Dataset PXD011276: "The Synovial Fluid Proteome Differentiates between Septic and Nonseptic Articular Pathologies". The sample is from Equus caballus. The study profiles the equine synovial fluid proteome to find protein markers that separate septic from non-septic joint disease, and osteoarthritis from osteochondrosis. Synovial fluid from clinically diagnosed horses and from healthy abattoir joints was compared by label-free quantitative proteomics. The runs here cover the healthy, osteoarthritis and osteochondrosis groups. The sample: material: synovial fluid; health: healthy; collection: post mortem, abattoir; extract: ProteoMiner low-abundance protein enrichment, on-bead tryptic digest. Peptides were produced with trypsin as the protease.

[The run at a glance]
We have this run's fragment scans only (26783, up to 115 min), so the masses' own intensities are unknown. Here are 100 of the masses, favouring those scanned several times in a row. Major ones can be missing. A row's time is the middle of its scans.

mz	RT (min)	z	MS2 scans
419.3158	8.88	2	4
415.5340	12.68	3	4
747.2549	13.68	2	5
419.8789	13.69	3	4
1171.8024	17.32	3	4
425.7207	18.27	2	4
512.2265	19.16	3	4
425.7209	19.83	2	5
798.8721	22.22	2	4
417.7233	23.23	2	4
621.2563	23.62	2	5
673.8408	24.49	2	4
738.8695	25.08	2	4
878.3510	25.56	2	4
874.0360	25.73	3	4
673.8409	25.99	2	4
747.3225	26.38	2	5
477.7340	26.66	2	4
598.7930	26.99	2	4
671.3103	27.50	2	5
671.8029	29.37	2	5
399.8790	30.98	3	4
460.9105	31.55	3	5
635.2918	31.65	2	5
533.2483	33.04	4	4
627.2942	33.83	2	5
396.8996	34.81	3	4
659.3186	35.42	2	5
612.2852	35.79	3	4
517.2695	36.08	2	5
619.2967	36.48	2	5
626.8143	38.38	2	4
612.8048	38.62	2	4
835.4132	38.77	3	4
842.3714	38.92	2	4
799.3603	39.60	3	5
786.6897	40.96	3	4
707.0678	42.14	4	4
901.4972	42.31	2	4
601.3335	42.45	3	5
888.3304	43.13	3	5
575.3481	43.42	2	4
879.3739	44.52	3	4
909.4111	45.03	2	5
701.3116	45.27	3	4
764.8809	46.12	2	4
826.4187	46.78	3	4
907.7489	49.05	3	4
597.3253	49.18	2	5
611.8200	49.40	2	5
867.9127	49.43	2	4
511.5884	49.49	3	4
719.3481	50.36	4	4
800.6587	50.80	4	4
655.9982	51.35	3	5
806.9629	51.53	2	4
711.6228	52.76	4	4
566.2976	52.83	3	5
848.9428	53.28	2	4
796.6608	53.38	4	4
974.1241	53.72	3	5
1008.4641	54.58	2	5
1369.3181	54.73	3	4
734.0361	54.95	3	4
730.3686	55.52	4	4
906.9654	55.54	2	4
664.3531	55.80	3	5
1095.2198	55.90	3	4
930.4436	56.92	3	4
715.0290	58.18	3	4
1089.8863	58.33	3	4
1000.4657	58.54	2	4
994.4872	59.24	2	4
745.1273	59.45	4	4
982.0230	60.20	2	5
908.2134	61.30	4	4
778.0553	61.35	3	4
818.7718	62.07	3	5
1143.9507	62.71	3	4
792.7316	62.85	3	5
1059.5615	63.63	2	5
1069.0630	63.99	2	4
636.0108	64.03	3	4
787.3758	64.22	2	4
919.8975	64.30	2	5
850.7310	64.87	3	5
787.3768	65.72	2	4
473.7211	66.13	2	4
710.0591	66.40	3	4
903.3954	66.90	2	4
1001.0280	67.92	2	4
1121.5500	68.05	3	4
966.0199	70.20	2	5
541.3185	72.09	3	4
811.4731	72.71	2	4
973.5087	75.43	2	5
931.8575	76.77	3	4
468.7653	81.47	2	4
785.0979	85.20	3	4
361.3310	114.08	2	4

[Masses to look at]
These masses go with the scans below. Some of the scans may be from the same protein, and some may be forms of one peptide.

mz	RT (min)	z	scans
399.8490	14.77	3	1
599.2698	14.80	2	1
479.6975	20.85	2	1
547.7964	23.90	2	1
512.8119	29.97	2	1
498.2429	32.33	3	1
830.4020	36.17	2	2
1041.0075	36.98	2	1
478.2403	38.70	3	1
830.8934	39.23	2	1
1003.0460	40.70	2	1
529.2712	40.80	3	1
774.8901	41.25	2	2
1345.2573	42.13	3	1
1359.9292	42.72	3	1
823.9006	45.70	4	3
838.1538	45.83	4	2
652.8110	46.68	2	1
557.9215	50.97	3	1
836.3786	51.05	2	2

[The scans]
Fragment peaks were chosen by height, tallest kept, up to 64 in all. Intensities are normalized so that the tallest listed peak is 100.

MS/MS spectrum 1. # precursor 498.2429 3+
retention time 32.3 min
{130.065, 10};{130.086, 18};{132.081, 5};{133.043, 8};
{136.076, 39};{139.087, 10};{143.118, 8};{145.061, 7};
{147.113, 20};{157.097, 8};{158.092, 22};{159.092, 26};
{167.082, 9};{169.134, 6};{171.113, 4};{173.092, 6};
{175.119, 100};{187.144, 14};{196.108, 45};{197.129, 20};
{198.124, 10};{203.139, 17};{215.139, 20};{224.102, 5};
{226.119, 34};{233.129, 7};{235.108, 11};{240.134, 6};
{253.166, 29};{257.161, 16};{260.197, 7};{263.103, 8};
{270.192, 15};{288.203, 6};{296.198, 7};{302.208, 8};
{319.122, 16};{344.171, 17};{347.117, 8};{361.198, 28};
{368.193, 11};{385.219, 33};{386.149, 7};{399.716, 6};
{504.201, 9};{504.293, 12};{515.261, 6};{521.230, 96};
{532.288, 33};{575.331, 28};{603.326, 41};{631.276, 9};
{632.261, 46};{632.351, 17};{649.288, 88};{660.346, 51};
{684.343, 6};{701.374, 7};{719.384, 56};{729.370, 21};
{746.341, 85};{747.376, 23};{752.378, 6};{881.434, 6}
Top hit: LRDFAGSPQC[+57.0215]WR
Confidence: almost certain, 99%
Fragment annotation: 133.043 -> imm. C(cam), 145.061 -> internal-GS, 158.092 -> y1-NH3, 159.092 -> imm. W, 175.119 -> y1, 198.124 -> internal-PQ-CO, 226.119 -> internal-PQ, 235.108 -> internal-DF-CO, 253.166 -> b2-NH3, 263.103 -> internal-DF, 270.192 -> b2, 319.122 -> internal-C[+57.0215]W-CO, 344.171 -> y2-NH3, 347.117 -> internal-C[+57.0215]W, 361.198 -> y2, 368.193 -> b3-NH3, 385.219 -> b3, 386.149 -> internal-PQC[+57.0215], 504.201 -> y3-NH3, 504.293 -> a4, 515.261 -> b4-NH3, 521.230 -> y3, 532.288 -> b4, 575.331 -> a5, 603.326 -> b5, 631.276 -> y4-H2O, 632.261 -> y4-NH3, 632.351 -> a6, 649.288 -> y4, 660.346 -> b6, 719.384 -> a7, 729.370 -> b7-H2O, 746.341 -> y5, 747.376 -> b7

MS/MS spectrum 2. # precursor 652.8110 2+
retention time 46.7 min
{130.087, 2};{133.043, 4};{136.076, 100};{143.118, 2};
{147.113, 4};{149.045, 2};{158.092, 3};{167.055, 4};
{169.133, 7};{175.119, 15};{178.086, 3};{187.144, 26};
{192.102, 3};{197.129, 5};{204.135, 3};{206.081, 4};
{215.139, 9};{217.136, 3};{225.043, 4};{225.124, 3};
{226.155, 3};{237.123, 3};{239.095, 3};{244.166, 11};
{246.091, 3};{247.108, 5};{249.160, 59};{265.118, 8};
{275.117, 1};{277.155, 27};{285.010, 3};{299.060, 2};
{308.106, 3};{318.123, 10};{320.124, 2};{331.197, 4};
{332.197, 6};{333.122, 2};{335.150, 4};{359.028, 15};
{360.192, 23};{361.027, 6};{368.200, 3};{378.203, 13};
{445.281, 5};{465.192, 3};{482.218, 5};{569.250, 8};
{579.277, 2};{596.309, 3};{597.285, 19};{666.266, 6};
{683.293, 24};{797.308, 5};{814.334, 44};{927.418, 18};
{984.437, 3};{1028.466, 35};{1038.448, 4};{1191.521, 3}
Top hit: LYTIMNSFC[+57.0215]R
Confidence: almost certain, 99%
Fragment annotation: 133.043 -> imm. C(cam), 136.076 -> imm. Y, 158.092 -> y1-NH3, 175.119 -> y1, 187.144 -> internal-TI-CO, 197.129 -> internal-TI-H2O, 215.139 -> internal-TI, 237.123 -> internal-YT-CO, 246.091 -> internal-MN, 247.108 -> internal-YT-H2O, 249.160 -> a2, 265.118 -> internal-YT, 277.155 -> b2, 308.106 -> internal-FC[+57.0215], 318.123 -> y2-NH3, 333.122 -> internal-MNS, 335.150 -> y2, 360.192 -> b3-H2O, 378.203 -> b3, 465.192 -> y3-NH3, 482.218 -> y3, 569.250 -> y4, 666.266 -> y5-NH3, 683.293 -> y5, 797.308 -> y6-NH3, 814.334 -> y6, 927.418 -> y7, 1028.466 -> y8, 1191.521 -> y9

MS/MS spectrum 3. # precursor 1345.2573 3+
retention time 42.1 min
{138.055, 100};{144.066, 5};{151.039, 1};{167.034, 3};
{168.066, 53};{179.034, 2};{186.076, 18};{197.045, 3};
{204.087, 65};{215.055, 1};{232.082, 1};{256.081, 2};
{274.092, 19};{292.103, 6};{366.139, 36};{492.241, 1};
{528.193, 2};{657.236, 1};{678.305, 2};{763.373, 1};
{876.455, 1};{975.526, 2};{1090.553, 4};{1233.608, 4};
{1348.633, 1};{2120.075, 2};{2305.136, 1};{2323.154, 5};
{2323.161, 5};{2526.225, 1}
Top hit: YKGTAGNALVDGASQLVGEN[+1913.6770]R
Confidence: highly likely, 90%
Fragment annotation: 138.055 -> HexNAc fragment, 144.066 -> HexNAc fragment, 168.066 -> HexNAc-2H2O, 186.076 -> HexNAc-H2O, 204.087 -> HexNAc, 274.092 -> NeuAc-H2O, 292.103 -> NeuAc, 366.139 -> HexHexNAc, 528.193 -> Hex2HexNAc, 657.236 -> HexHexNAcNeuAc, 763.373 -> b8, 876.455 -> b9, 975.526 -> b10, 1090.553 -> b11, 2120.075 -> Y0, 2323.154 -> Y1, 2526.225 -> Y2

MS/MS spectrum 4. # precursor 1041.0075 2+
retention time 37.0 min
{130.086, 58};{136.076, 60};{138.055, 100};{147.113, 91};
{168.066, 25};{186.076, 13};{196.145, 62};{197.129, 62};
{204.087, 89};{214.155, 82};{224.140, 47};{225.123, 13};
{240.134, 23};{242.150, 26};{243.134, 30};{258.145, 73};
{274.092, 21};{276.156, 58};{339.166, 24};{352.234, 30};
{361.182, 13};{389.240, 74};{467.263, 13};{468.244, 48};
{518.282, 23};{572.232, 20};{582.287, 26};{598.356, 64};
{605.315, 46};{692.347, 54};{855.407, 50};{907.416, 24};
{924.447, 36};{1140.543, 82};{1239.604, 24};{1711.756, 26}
Top hit: QLKDNENVVGEYSSELEK
Confidence: almost certain, 99%
Fragment annotation: 130.086 -> y1-NH3, 136.076 -> imm. Y, 147.113 -> y1, 214.155 -> a2, 224.140 -> b2-H2O, 225.123 -> b2-NH3, 242.150 -> b2, 243.134 -> internal-EL, 258.145 -> y2-H2O, 276.156 -> y2, 352.234 -> b3-H2O, 389.240 -> y3, 467.263 -> b4-H2O, 468.244 -> b4-NH3, 518.282 -> y4, 582.287 -> b5-NH3, 605.315 -> y5, 692.347 -> y6, 855.407 -> y7, 924.447 -> b8-NH3, 1140.543 -> y10, 1239.604 -> y11, 1711.756 -> y15

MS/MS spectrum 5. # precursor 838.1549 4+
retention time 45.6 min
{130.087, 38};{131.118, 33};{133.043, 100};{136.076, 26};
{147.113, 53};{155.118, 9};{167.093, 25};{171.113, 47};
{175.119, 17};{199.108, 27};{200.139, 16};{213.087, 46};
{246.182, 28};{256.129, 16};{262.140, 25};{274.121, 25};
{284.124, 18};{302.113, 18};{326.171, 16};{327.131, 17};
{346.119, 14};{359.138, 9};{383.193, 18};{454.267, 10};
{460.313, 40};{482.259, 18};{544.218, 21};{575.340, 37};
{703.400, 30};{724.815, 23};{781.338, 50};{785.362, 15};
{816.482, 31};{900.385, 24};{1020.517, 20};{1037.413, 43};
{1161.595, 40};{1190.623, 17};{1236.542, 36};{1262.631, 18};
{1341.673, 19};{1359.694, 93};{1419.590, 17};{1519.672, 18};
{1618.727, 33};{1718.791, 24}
Top hit: KAPDAGGC[+57.0215]VH[+57.0215]ADPDLGVLC[+57.0215]PTGC[+57.0215]QLQDTLVK
Confidence: less likely, 15%
Other possibilities: [+57.0215]-KAPDAGGC[+57.0215]VHADPDLGVLC[+57.0215]PTGC[+57.0215]QLQDTLVK (less likely, 15%)
The peaks do not settle the modification site.
Fragment annotation, assuming the first: 130.087 -> y1-NH3, 133.043 -> imm. C(cam), 147.113 -> y1, 171.113 -> internal-LG, 199.108 -> internal-PT, 200.139 -> b2, 213.087 -> internal-PD, 246.182 -> y2, 256.129 -> internal-PTG, 274.121 -> internal-LC[+57.0215], 284.124 -> internal-APD, 326.171 -> internal-PDL, 346.119 -> internal-GC[+57.0215]Q, 359.138 -> internal-C[+57.0215]PT, 383.193 -> internal-PDLG, 460.313 -> y4, 482.259 -> internal-PDLGV, 544.218 -> internal-PTGC[+57.0215]Q, 575.340 -> y5, 703.400 -> y6, 724.815 -> b14²⁺, 816.482 -> y7, 1161.595 -> y10, 1236.542 -> b12, 1262.631 -> y11, 1341.673 -> y12-H2O, 1359.694 -> y12, 1618.727 -> b16

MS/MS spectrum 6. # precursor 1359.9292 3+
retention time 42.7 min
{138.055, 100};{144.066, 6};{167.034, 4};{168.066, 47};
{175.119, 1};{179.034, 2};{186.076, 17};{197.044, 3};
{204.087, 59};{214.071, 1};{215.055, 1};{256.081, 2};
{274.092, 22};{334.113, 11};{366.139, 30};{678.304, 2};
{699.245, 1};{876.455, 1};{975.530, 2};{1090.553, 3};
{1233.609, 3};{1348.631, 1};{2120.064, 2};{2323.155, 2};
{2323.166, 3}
Top hit: YKGTAGNALVDGASQLVGENR plus an N-glycan near 1956 Da; its composition is open, taking the precursor as the M+2 isotope peak
Confidence: highly likely, 90%
Fragment annotation: 138.055 -> HexNAc fragment, 144.066 -> HexNAc fragment, 168.066 -> HexNAc-2H2O, 175.119 -> y1, 186.076 -> HexNAc-H2O, 204.087 -> HexNAc, 366.139 -> HexHexNAc, 876.455 -> b9, 975.530 -> b10, 1090.553 -> b11, 2120.064 -> Y0, 2323.155 -> Y1

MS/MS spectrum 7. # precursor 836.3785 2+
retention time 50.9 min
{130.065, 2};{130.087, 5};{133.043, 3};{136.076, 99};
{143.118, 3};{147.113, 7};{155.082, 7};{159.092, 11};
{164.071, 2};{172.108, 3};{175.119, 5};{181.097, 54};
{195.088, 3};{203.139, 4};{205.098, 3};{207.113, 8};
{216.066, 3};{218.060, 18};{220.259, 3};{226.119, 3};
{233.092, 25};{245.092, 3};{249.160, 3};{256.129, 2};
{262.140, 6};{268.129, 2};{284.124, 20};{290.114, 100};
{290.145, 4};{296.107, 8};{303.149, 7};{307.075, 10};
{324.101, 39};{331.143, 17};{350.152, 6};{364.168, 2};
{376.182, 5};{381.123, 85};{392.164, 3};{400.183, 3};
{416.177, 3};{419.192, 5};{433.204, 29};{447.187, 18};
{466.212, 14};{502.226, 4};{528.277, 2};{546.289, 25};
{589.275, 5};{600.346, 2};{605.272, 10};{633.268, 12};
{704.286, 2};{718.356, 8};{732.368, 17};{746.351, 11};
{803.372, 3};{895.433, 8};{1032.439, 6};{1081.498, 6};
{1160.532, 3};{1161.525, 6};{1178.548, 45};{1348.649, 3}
Top hit: YC[+57.0215]GLPGEYWLGNDK
Confidence: almost certain, 99%
Fragment annotation: 130.087 -> y1-NH3, 133.043 -> imm. C(cam), 136.076 -> imm. Y, 147.113 -> y1, 155.082 -> internal-PG, 159.092 -> imm. W, 218.060 -> internal-C[+57.0215]G, 262.140 -> y2, 284.124 -> internal-PGE, 296.107 -> a2, 324.101 -> b2, 331.143 -> internal-C[+57.0215]GL, 350.152 -> internal-YW, 376.182 -> y3, 381.123 -> b3, 400.183 -> internal-LGND, 416.177 -> y4-NH3, 433.204 -> y4, 447.187 -> internal-PGEY, 528.277 -> y5-H2O, 546.289 -> y5, 633.268 -> internal-PGEYW, 732.368 -> y6, 746.351 -> internal-PGEYWL, 895.433 -> y7, 1081.498 -> y9, 1160.532 -> y10-H2O, 1161.525 -> y10-NH3, 1178.548 -> y10, 1348.649 -> y12

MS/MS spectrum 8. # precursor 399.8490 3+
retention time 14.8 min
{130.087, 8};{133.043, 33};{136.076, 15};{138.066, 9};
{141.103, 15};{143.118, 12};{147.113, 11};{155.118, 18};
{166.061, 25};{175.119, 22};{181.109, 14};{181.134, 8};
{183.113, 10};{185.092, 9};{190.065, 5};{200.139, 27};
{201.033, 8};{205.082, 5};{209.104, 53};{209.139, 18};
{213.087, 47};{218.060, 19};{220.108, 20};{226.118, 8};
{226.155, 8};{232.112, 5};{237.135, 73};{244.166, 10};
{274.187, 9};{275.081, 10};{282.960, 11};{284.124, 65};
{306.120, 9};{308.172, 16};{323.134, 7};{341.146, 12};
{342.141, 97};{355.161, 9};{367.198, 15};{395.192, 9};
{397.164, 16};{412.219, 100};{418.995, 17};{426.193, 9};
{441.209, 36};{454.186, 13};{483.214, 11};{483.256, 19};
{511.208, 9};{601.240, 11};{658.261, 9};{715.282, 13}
Top hit: KAPDAGGC[+57.0215]VHAD
Confidence: almost certain, 99%
Fragment annotation: 133.043 -> imm. C(cam), 183.113 -> b2-NH3, 200.139 -> b2, 205.082 -> y2, 275.081 -> internal-GGC[+57.0215], 284.124 -> internal-APD, 308.172 -> internal-VHA, 341.146 -> internal-PDAG, 342.141 -> y3, 355.161 -> internal-APDA, 395.192 -> b4-NH3, 397.164 -> internal-C[+57.0215]VH, 412.219 -> b4, 441.209 -> y4, 454.186 -> internal-GC[+57.0215]VH, 483.256 -> b5, 601.240 -> y5, 658.261 -> y6, 715.282 -> y7

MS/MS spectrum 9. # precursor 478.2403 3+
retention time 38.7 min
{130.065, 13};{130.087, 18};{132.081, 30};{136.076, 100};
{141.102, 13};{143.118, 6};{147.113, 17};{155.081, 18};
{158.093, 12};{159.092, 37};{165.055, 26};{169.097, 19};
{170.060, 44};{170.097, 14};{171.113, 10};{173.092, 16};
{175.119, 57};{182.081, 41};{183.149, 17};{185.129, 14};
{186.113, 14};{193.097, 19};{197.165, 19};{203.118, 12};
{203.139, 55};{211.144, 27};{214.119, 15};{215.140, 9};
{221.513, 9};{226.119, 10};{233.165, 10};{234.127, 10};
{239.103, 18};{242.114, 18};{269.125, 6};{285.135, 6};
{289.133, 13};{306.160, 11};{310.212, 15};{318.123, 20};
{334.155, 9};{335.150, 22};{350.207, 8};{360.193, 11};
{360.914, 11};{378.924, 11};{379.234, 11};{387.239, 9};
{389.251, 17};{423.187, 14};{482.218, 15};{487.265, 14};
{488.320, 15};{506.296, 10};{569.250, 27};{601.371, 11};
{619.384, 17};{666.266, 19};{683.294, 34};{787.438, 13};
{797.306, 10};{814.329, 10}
Compared with scan 2, the neutral mass is about 128.09 Da heavier. The peaks in common include that scan's y1, y2, y3, y4, y5 and y6. Moved by the same mass: scan 2's b3 to 506.296 (b4 here).
Top hit: KLYTIMNSFC[+57.0215]R
Confidence: almost certain, 99%
Fragment annotation: 136.076 -> imm. Y, 158.093 -> y1-NH3, 175.119 -> y1, 318.123 -> y2-NH3, 335.150 -> y2, 387.239 -> b3-H2O, 482.218 -> y3, 506.296 -> b4, 569.250 -> y4, 601.371 -> b5-H2O, 619.384 -> b5, 666.266 -> y5-NH3, 683.294 -> y5, 797.306 -> y6-NH3, 814.329 -> y6

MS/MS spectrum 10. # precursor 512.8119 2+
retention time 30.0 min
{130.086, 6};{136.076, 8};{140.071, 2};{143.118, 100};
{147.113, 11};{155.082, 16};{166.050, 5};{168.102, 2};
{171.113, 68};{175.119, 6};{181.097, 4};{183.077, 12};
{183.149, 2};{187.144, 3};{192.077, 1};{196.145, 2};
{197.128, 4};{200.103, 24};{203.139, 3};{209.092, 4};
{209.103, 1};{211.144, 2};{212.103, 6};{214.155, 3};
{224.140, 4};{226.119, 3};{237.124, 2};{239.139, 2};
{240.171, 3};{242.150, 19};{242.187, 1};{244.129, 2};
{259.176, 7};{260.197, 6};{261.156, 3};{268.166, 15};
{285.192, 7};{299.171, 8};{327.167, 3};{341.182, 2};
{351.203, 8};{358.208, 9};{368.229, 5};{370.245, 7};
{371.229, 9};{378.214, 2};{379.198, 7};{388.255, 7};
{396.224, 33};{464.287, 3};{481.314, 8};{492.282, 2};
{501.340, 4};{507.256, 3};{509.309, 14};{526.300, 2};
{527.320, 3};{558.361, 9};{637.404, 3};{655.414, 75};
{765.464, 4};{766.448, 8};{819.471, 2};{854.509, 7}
Top hit: AVAQPGLQLK
Confidence: almost certain, 99%
Fragment annotation: 130.086 -> y1-NH3, 143.118 -> a2, 147.113 -> y1, 155.082 -> internal-PG, 171.113 -> b2, 200.103 -> internal-AQ, 214.155 -> a3, 224.140 -> b3-H2O, 226.119 -> internal-QP, 242.150 -> b3, 242.187 -> y2-H2O, 260.197 -> y2, 268.166 -> internal-PGL, 299.171 -> internal-VAQ, 370.245 -> y3-H2O, 371.229 -> y3-NH3, 388.255 -> y3, 396.224 -> internal-VAQP, 501.340 -> y4, 507.256 -> b6-NH3, 509.309 -> internal-PGLQL, 558.361 -> y5, 655.414 -> y6, 766.448 -> y7-NH3, 854.509 -> y8

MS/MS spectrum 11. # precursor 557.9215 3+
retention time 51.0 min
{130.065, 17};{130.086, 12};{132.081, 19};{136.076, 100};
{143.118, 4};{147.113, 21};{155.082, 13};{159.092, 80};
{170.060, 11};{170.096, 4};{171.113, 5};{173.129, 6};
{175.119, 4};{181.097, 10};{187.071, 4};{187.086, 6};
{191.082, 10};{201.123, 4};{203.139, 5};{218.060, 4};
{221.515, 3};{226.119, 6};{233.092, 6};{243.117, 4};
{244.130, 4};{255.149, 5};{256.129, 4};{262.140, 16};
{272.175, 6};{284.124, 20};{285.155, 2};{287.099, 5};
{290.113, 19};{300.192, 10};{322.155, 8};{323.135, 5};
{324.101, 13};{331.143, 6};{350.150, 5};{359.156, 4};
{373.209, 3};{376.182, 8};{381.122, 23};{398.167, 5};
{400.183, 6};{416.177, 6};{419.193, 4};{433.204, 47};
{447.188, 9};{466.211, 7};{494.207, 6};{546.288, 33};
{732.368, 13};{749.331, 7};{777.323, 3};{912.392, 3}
Same neutral mass as scan 7, at another charge and at about the same time. The peaks in common include that scan's b2, b3, y1, y2, y3, y4, y5 and y6.
Top hit: YC[+57.0215]GLPGEYWLGNDK
Confidence: almost certain, 99%
Fragment annotation: 130.086 -> y1-NH3, 136.076 -> imm. Y, 143.118 -> internal-GL-CO, 147.113 -> y1, 155.082 -> internal-PG, 159.092 -> imm. W, 171.113 -> internal-GL, 187.071 -> internal-GE, 218.060 -> internal-C[+57.0215]G, 244.130 -> y2-H2O, 262.140 -> y2, 284.124 -> internal-PGE, 285.155 -> internal-LGN, 287.099 -> internal-GND, 322.155 -> internal-YW-CO, 324.101 -> b2, 331.143 -> internal-C[+57.0215]GL, 350.150 -> internal-YW, 359.156 -> y3-NH3, 376.182 -> y3, 381.122 -> b3, 400.183 -> internal-LGND, 416.177 -> y4-NH3, 433.204 -> y4, 447.188 -> internal-PGEY, 466.211 -> a4, 494.207 -> b4, 546.288 -> y5, 732.368 -> y6, 749.331 -> a7, 777.323 -> b7

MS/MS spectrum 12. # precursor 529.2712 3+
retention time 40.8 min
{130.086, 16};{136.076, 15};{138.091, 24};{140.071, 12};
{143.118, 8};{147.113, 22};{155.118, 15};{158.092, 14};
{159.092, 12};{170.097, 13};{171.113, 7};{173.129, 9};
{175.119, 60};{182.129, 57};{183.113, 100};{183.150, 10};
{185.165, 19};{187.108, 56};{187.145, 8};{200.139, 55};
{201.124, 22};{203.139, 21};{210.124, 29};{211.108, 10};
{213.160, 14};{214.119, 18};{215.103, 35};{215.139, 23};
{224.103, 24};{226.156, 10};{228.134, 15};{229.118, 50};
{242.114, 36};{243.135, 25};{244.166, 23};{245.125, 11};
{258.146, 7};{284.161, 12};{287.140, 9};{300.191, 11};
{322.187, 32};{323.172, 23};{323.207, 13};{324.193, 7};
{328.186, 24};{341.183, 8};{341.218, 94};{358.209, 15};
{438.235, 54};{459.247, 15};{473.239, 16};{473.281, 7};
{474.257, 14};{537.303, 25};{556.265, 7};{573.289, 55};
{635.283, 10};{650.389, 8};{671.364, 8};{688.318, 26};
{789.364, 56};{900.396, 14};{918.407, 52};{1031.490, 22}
Top hit: QVIDVLETDNHFR
Confidence: almost certain, 99%
Fragment annotation: 158.092 -> y1-NH3, 175.119 -> y1, 185.165 -> internal-VI-CO, 187.108 -> internal-DV-CO, 200.139 -> a2, 201.124 -> internal-ID-CO, 210.124 -> b2-H2O, 211.108 -> b2-NH3, 213.160 -> internal-VI, 215.103 -> internal-DV, 215.139 -> internal-LE-CO, 228.134 -> b2, 229.118 -> internal-ID, 243.135 -> internal-LE, 322.187 -> y2, 323.207 -> b3-H2O, 324.193 -> b3-NH3, 328.186 -> internal-VID, 341.218 -> b3, 438.235 -> b4-H2O, 459.247 -> y3, 537.303 -> b5-H2O, 556.265 -> y4-NH3, 573.289 -> y4, 650.389 -> b6-H2O, 688.318 -> y5, 789.364 -> y6, 900.396 -> y7-H2O, 918.407 -> y7, 1031.490 -> y8

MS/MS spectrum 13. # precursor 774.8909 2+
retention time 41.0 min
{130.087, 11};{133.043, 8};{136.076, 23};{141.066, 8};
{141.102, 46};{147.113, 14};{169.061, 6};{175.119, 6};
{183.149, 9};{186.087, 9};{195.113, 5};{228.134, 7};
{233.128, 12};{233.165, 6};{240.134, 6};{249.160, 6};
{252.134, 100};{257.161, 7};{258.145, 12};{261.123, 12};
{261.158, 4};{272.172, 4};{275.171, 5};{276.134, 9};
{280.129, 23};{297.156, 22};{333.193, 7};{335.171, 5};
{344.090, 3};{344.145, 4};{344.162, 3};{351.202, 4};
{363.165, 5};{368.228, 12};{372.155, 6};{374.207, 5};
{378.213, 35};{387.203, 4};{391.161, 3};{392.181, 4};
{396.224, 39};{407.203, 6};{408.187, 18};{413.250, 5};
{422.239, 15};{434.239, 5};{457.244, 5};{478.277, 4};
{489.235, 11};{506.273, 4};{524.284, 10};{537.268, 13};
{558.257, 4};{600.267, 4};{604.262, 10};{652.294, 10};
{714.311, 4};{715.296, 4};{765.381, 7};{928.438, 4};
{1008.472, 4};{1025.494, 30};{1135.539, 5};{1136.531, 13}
Top hit: unknown

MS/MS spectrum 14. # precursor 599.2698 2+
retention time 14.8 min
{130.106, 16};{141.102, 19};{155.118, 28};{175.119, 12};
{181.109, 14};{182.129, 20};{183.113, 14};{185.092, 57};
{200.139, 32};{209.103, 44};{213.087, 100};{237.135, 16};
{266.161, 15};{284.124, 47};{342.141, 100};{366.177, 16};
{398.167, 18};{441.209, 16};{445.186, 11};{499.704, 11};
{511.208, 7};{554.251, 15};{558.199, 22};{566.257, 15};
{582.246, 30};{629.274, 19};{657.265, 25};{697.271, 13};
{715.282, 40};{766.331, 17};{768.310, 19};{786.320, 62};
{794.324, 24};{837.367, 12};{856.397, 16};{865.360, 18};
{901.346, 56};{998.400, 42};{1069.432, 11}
The same neutral mass as scan 8, at another charge and at about the same time. Shared peaks include that scan's b2, y3, y4 and y7.
Top hit: KAPDAGGC[+57.0215]VHAD
Confidence: almost certain, 99%
Fragment annotation: 181.109 -> internal-HA-CO, 182.129 -> b2-H2O, 183.113 -> b2-NH3, 185.092 -> internal-PD-CO, 200.139 -> b2, 209.103 -> internal-HA, 213.087 -> internal-PD, 237.135 -> internal-VH, 284.124 -> internal-APD, 342.141 -> y3, 398.167 -> internal-PDAGG, 441.209 -> y4, 499.704 -> y10²⁺, 558.199 -> internal-PDAGGC[+57.0215], 697.271 -> y7-H2O, 715.282 -> y7, 768.310 -> y8-H2O, 786.320 -> y8, 856.397 -> b9, 901.346 -> y9, 998.400 -> y10, 1069.432 -> y11

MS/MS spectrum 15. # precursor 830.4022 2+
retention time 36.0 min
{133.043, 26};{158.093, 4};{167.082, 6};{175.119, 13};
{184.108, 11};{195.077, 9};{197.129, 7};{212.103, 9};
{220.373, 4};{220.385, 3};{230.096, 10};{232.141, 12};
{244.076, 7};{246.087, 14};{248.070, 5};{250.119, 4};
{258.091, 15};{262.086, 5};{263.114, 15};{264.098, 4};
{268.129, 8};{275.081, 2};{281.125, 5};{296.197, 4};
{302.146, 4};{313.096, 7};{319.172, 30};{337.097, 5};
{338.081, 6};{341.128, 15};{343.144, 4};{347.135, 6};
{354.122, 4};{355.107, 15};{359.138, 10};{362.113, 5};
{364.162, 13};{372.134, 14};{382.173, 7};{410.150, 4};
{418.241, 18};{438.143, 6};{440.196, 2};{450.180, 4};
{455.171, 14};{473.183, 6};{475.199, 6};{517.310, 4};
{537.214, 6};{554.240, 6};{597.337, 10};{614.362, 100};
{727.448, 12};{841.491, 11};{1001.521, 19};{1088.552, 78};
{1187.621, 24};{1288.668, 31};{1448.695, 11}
Top hit: NPC[+57.0215]TVSC[+57.0215]NIPVVSGR
Confidence: almost certain, 99%
Fragment annotation: 133.043 -> imm. C(cam), 158.093 -> y1-NH3, 175.119 -> y1, 184.108 -> a2, 195.077 -> b2-NH3, 197.129 -> internal-PV, 212.103 -> b2, 230.096 -> internal-PC[+57.0215]-CO, 232.141 -> y2, 244.076 -> internal-C[+57.0215]T-H2O, 248.070 -> internal-SC[+57.0215], 258.091 -> internal-PC[+57.0215], 262.086 -> internal-C[+57.0215]T, 275.081 -> internal-C[+57.0215]N, 296.197 -> internal-PVV, 302.146 -> y3-NH3, 319.172 -> y3, 341.128 -> internal-PC[+57.0215]T-H2O, 354.122 -> b3-H2O, 355.107 -> b3-NH3, 359.138 -> internal-PC[+57.0215]T, 362.113 -> internal-SC[+57.0215]N, 372.134 -> b3, 418.241 -> y4, 455.171 -> b4-H2O, 473.183 -> b4, 475.199 -> internal-SC[+57.0215]NI, 517.310 -> y5, 554.240 -> b5-H2O, 597.337 -> y6-NH3, 614.362 -> y6, 727.448 -> y7, 841.491 -> y8, 1001.521 -> y9, 1088.552 -> y10, 1187.621 -> y11, 1288.668 -> y12, 1448.695 -> y13

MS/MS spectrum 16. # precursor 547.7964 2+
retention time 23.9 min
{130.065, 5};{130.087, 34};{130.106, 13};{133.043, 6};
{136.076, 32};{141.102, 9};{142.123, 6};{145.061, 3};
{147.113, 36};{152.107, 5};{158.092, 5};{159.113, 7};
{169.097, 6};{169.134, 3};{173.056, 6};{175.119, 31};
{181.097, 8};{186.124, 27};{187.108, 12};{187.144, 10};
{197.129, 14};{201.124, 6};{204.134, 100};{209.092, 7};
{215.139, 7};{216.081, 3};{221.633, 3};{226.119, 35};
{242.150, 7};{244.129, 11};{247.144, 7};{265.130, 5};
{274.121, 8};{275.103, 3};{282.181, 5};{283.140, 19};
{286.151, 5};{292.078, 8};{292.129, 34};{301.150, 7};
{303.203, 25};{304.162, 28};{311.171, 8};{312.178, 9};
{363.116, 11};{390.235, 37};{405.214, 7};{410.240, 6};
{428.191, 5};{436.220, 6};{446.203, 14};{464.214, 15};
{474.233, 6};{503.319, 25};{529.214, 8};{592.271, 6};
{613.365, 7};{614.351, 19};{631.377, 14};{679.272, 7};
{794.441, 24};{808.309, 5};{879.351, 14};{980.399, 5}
Top hit: GDKYQLSVGK
Confidence: almost certain, 99%
Fragment annotation: 130.087 -> y1-NH3, 136.076 -> imm. Y, 145.061 -> a2, 147.113 -> y1, 173.056 -> b2, 186.124 -> y2-H2O, 187.108 -> y2-NH3, 201.124 -> internal-LS, 204.134 -> y2, 242.150 -> internal-QL, 244.129 -> internal-DK, 283.140 -> b3-H2O, 292.129 -> internal-YQ, 301.150 -> b3, 303.203 -> y3, 390.235 -> y4, 405.214 -> internal-YQL, 436.220 -> a4, 446.203 -> b4-H2O, 464.214 -> b4, 503.319 -> y5, 592.271 -> b5, 613.365 -> y6-H2O, 614.351 -> y6-NH3, 631.377 -> y6, 794.441 -> y7

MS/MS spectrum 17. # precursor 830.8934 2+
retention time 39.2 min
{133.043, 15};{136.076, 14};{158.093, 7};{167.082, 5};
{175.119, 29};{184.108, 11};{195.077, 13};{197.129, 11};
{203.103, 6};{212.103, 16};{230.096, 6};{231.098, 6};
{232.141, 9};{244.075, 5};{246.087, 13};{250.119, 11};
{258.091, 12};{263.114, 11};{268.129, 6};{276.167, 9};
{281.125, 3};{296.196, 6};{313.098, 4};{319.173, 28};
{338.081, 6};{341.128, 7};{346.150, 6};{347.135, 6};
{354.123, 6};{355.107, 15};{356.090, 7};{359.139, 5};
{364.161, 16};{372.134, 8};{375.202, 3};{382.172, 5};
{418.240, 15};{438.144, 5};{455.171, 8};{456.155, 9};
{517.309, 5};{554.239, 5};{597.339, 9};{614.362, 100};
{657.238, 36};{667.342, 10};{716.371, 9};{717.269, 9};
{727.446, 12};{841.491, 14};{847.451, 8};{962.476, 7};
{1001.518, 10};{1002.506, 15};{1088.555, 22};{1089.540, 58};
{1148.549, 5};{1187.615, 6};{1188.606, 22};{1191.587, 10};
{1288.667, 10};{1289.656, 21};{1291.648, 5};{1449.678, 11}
Relative to scan 15, this peptide measures about 0.98 Da heavier. Recurring here: scan 15's b3, y1, y2, y3, y4, y5, y6 and y7. Moved by the same mass: that scan's y9 to 1002.506, y10 to 1089.540, y11 to 1188.606, y12 to 1289.656, y13 to 1449.678.
Top hit: NPC[+57.0215]TVSC[+57.0215]N[+0.9840]IPVVSGR
Confidence: more likely than not, 75%
Fragment annotation: 133.043 -> imm. C(cam), 158.093 -> y1-NH3, 175.119 -> y1, 184.108 -> a2, 195.077 -> b2-NH3, 197.129 -> internal-PV, 212.103 -> b2, 230.096 -> internal-PC[+57.0215]-CO, 232.141 -> y2, 258.091 -> internal-PC[+57.0215], 296.196 -> internal-PVV, 319.173 -> y3, 341.128 -> internal-PC[+57.0215]T-H2O, 354.123 -> b3-H2O, 355.107 -> b3-NH3, 359.139 -> internal-PC[+57.0215]T, 372.134 -> b3, 418.240 -> y4, 455.171 -> b4-H2O, 456.155 -> b4-NH3, 517.309 -> y5, 554.239 -> b5-H2O, 597.339 -> y6-NH3, 614.362 -> y6, 727.446 -> y7, 1002.506 -> y9, 1089.540 -> y10, 1188.606 -> y11, 1289.656 -> y12, 1449.678 -> y13

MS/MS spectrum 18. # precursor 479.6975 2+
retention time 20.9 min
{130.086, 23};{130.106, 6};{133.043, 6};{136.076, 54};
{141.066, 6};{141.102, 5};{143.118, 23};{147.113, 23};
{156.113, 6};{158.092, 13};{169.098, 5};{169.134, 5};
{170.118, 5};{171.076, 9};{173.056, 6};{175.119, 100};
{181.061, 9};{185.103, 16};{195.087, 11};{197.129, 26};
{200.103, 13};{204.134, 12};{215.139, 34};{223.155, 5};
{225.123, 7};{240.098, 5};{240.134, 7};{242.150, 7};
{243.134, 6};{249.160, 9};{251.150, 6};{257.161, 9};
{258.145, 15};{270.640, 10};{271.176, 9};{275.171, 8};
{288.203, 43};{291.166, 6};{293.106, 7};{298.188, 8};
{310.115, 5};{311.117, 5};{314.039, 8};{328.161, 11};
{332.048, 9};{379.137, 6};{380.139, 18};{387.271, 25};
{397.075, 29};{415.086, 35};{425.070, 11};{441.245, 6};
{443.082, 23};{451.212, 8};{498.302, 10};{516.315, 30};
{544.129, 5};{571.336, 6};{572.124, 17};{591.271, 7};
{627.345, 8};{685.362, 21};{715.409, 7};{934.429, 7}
Top hit: EC[+57.0215]EEVIR with an aluminium ion in place of three protons (+23.958 Da) (unlocalised)
Confidence: highly likely, 90%
Fragment annotation: 133.043 -> imm. C(cam), 158.092 -> y1-NH3, 175.119 -> y1, 271.176 -> y2-NH3, 288.203 -> y2, 314.039 -> b2, 387.271 -> y3, 415.086 -> a3, 425.070 -> b3-H2O, 443.082 -> b3, 498.302 -> y4-H2O, 516.315 -> y4, 544.129 -> a4, 572.124 -> b4, 627.345 -> y5-H2O

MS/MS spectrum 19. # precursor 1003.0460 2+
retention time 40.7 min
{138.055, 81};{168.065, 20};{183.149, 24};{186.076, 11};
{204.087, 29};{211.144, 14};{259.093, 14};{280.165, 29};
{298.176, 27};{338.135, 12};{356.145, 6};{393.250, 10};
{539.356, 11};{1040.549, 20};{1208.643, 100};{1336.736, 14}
Top hit: EEPLSLKPAPPPISGPGYR
Confidence: highly likely, 90%
Fragment annotation: 259.093 -> b2, 280.165 -> internal-PLS-H2O, 298.176 -> internal-PLS, 338.135 -> b3-H2O, 356.145 -> b3, 539.356 -> internal-PLSLK, 1040.549 -> y10, 1208.643 -> y12, 1336.736 -> y13

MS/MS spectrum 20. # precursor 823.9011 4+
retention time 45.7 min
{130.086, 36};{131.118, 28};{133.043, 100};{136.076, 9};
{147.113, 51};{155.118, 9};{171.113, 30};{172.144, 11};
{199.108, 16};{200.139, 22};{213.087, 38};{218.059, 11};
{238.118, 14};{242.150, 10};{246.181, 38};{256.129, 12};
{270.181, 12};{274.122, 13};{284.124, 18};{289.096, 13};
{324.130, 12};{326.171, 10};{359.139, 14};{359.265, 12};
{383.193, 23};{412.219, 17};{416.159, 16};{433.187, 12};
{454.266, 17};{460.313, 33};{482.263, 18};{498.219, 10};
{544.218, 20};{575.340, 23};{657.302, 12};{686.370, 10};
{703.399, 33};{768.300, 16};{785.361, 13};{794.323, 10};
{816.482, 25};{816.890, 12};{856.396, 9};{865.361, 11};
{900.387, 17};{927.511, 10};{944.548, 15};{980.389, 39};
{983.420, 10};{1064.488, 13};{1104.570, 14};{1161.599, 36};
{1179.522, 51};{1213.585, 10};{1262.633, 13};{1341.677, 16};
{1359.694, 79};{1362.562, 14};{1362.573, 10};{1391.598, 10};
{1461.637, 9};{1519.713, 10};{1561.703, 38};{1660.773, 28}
Top hit: KAPDAGGC[+57.0215]VHADPDLGVLC[+57.0215]PTGC[+57.0215]QLQDTLVK
Confidence: almost certain, 99%
Fragment annotation: 130.086 -> y1-NH3, 133.043 -> imm. C(cam), 147.113 -> y1, 171.113 -> internal-LG, 172.144 -> a2, 199.108 -> internal-PT, 200.139 -> b2, 213.087 -> internal-PD, 218.059 -> internal-GC[+57.0215], 238.118 -> internal-PTG-H2O, 242.150 -> internal-QL, 246.181 -> y2, 256.129 -> internal-PTG, 270.181 -> internal-LGV, 274.122 -> internal-LC[+57.0215], 284.124 -> internal-APD, 289.096 -> internal-C[+57.0215]Q, 324.130 -> internal-HAD, 326.171 -> internal-PDL, 359.139 -> internal-C[+57.0215]PT, 359.265 -> y3, 383.193 -> internal-PDLG, 412.219 -> b4, 416.159 -> internal-C[+57.0215]PTG, 460.313 -> y4, 482.263 -> internal-PDLGV, 544.218 -> internal-PTGC[+57.0215]Q, 575.340 -> y5, 657.302 -> internal-PTGC[+57.0215]QL, 686.370 -> y6-NH3, 703.399 -> y6, 816.482 -> y7, 856.396 -> b9, 927.511 -> y8-NH3, 944.548 -> y8, 1064.488 -> b11, 1104.570 -> y9, 1161.599 -> y10, 1179.522 -> b12, 1262.633 -> y11, 1341.677 -> y12-H2O, 1359.694 -> y12, 1391.598 -> b14, 1519.713 -> y13, 1561.703 -> b16, 1660.773 -> b17

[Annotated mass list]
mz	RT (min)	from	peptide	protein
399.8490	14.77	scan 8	KAPDAGGC[+57.0215]VHAD	FGB
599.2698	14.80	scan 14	KAPDAGGC[+57.0215]VHAD	FGB
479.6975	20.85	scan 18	EC[+57.0215]EEVIR, carrying an aluminium ion in place of three protons (+23.958 Da) at an undetermined site	FGB
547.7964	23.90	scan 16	GDKYQLSVGK	FGB
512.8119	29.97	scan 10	AVAQPGLQLK	THBS3
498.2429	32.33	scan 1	LRDFAGSPQC[+57.0215]WR	CYTL1
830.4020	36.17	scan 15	NPC[+57.0215]TVSC[+57.0215]NIPVVSGR	FGB
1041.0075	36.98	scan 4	QLKDNENVVGEYSSELEK	FGB
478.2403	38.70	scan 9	KLYTIMNSFC[+57.0215]R	CYTL1
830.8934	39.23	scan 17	NPC[+57.0215]TVSC[+57.0215]N[+0.9840]IPVVSGR (uncertain)	FGB, if the peptide is right
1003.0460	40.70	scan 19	EEPLSLKPAPPPISGPGYR	FGB
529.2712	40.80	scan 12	QVIDVLETDNHFR	NUCB2
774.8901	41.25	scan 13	unknown	-
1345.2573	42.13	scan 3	YKGTAGNALVDGASQLVGEN[+1913.6770]R	FGB
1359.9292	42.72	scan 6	YKGTAGNALVDGASQLVGENR carrying about 1956 Da of N-glycan of unsettled composition, taking the precursor as the M+2 isotope peak	FGB
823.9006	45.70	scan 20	KAPDAGGC[+57.0215]VHADPDLGVLC[+57.0215]PTGC[+57.0215]QLQDTLVK	FGB
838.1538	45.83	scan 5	KAPDAGGC[+57.0215]VH[+57.0215]ADPDLGVLC[+57.0215]PTGC[+57.0215]QLQDTLVK (only a guess)	FGB, if the peptide is right
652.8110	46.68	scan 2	LYTIMNSFC[+57.0215]R	CYTL1
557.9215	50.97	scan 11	YC[+57.0215]GLPGEYWLGNDK	FGB
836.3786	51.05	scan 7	YC[+57.0215]GLPGEYWLGNDK	FGB

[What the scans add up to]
- Scans 1, 2 and 9: 3 peptides of Cytokine like 1 (CYTL1, F6WCB7). These scans cover residues 100-111 and 124-134 of its 162 residues.
- Scans 3, 4, 6, 7, 8, 11, 14, 15, 16, 18, 19 and 20: 9 peptides of Fibrinogen beta chain (FGB, F6PH38). These scans cover residues 58-76, 92-122, 165-182, 229-250, 319-332 and 369-399 of its 495 residues. Scans 5 and 17 may belong here too.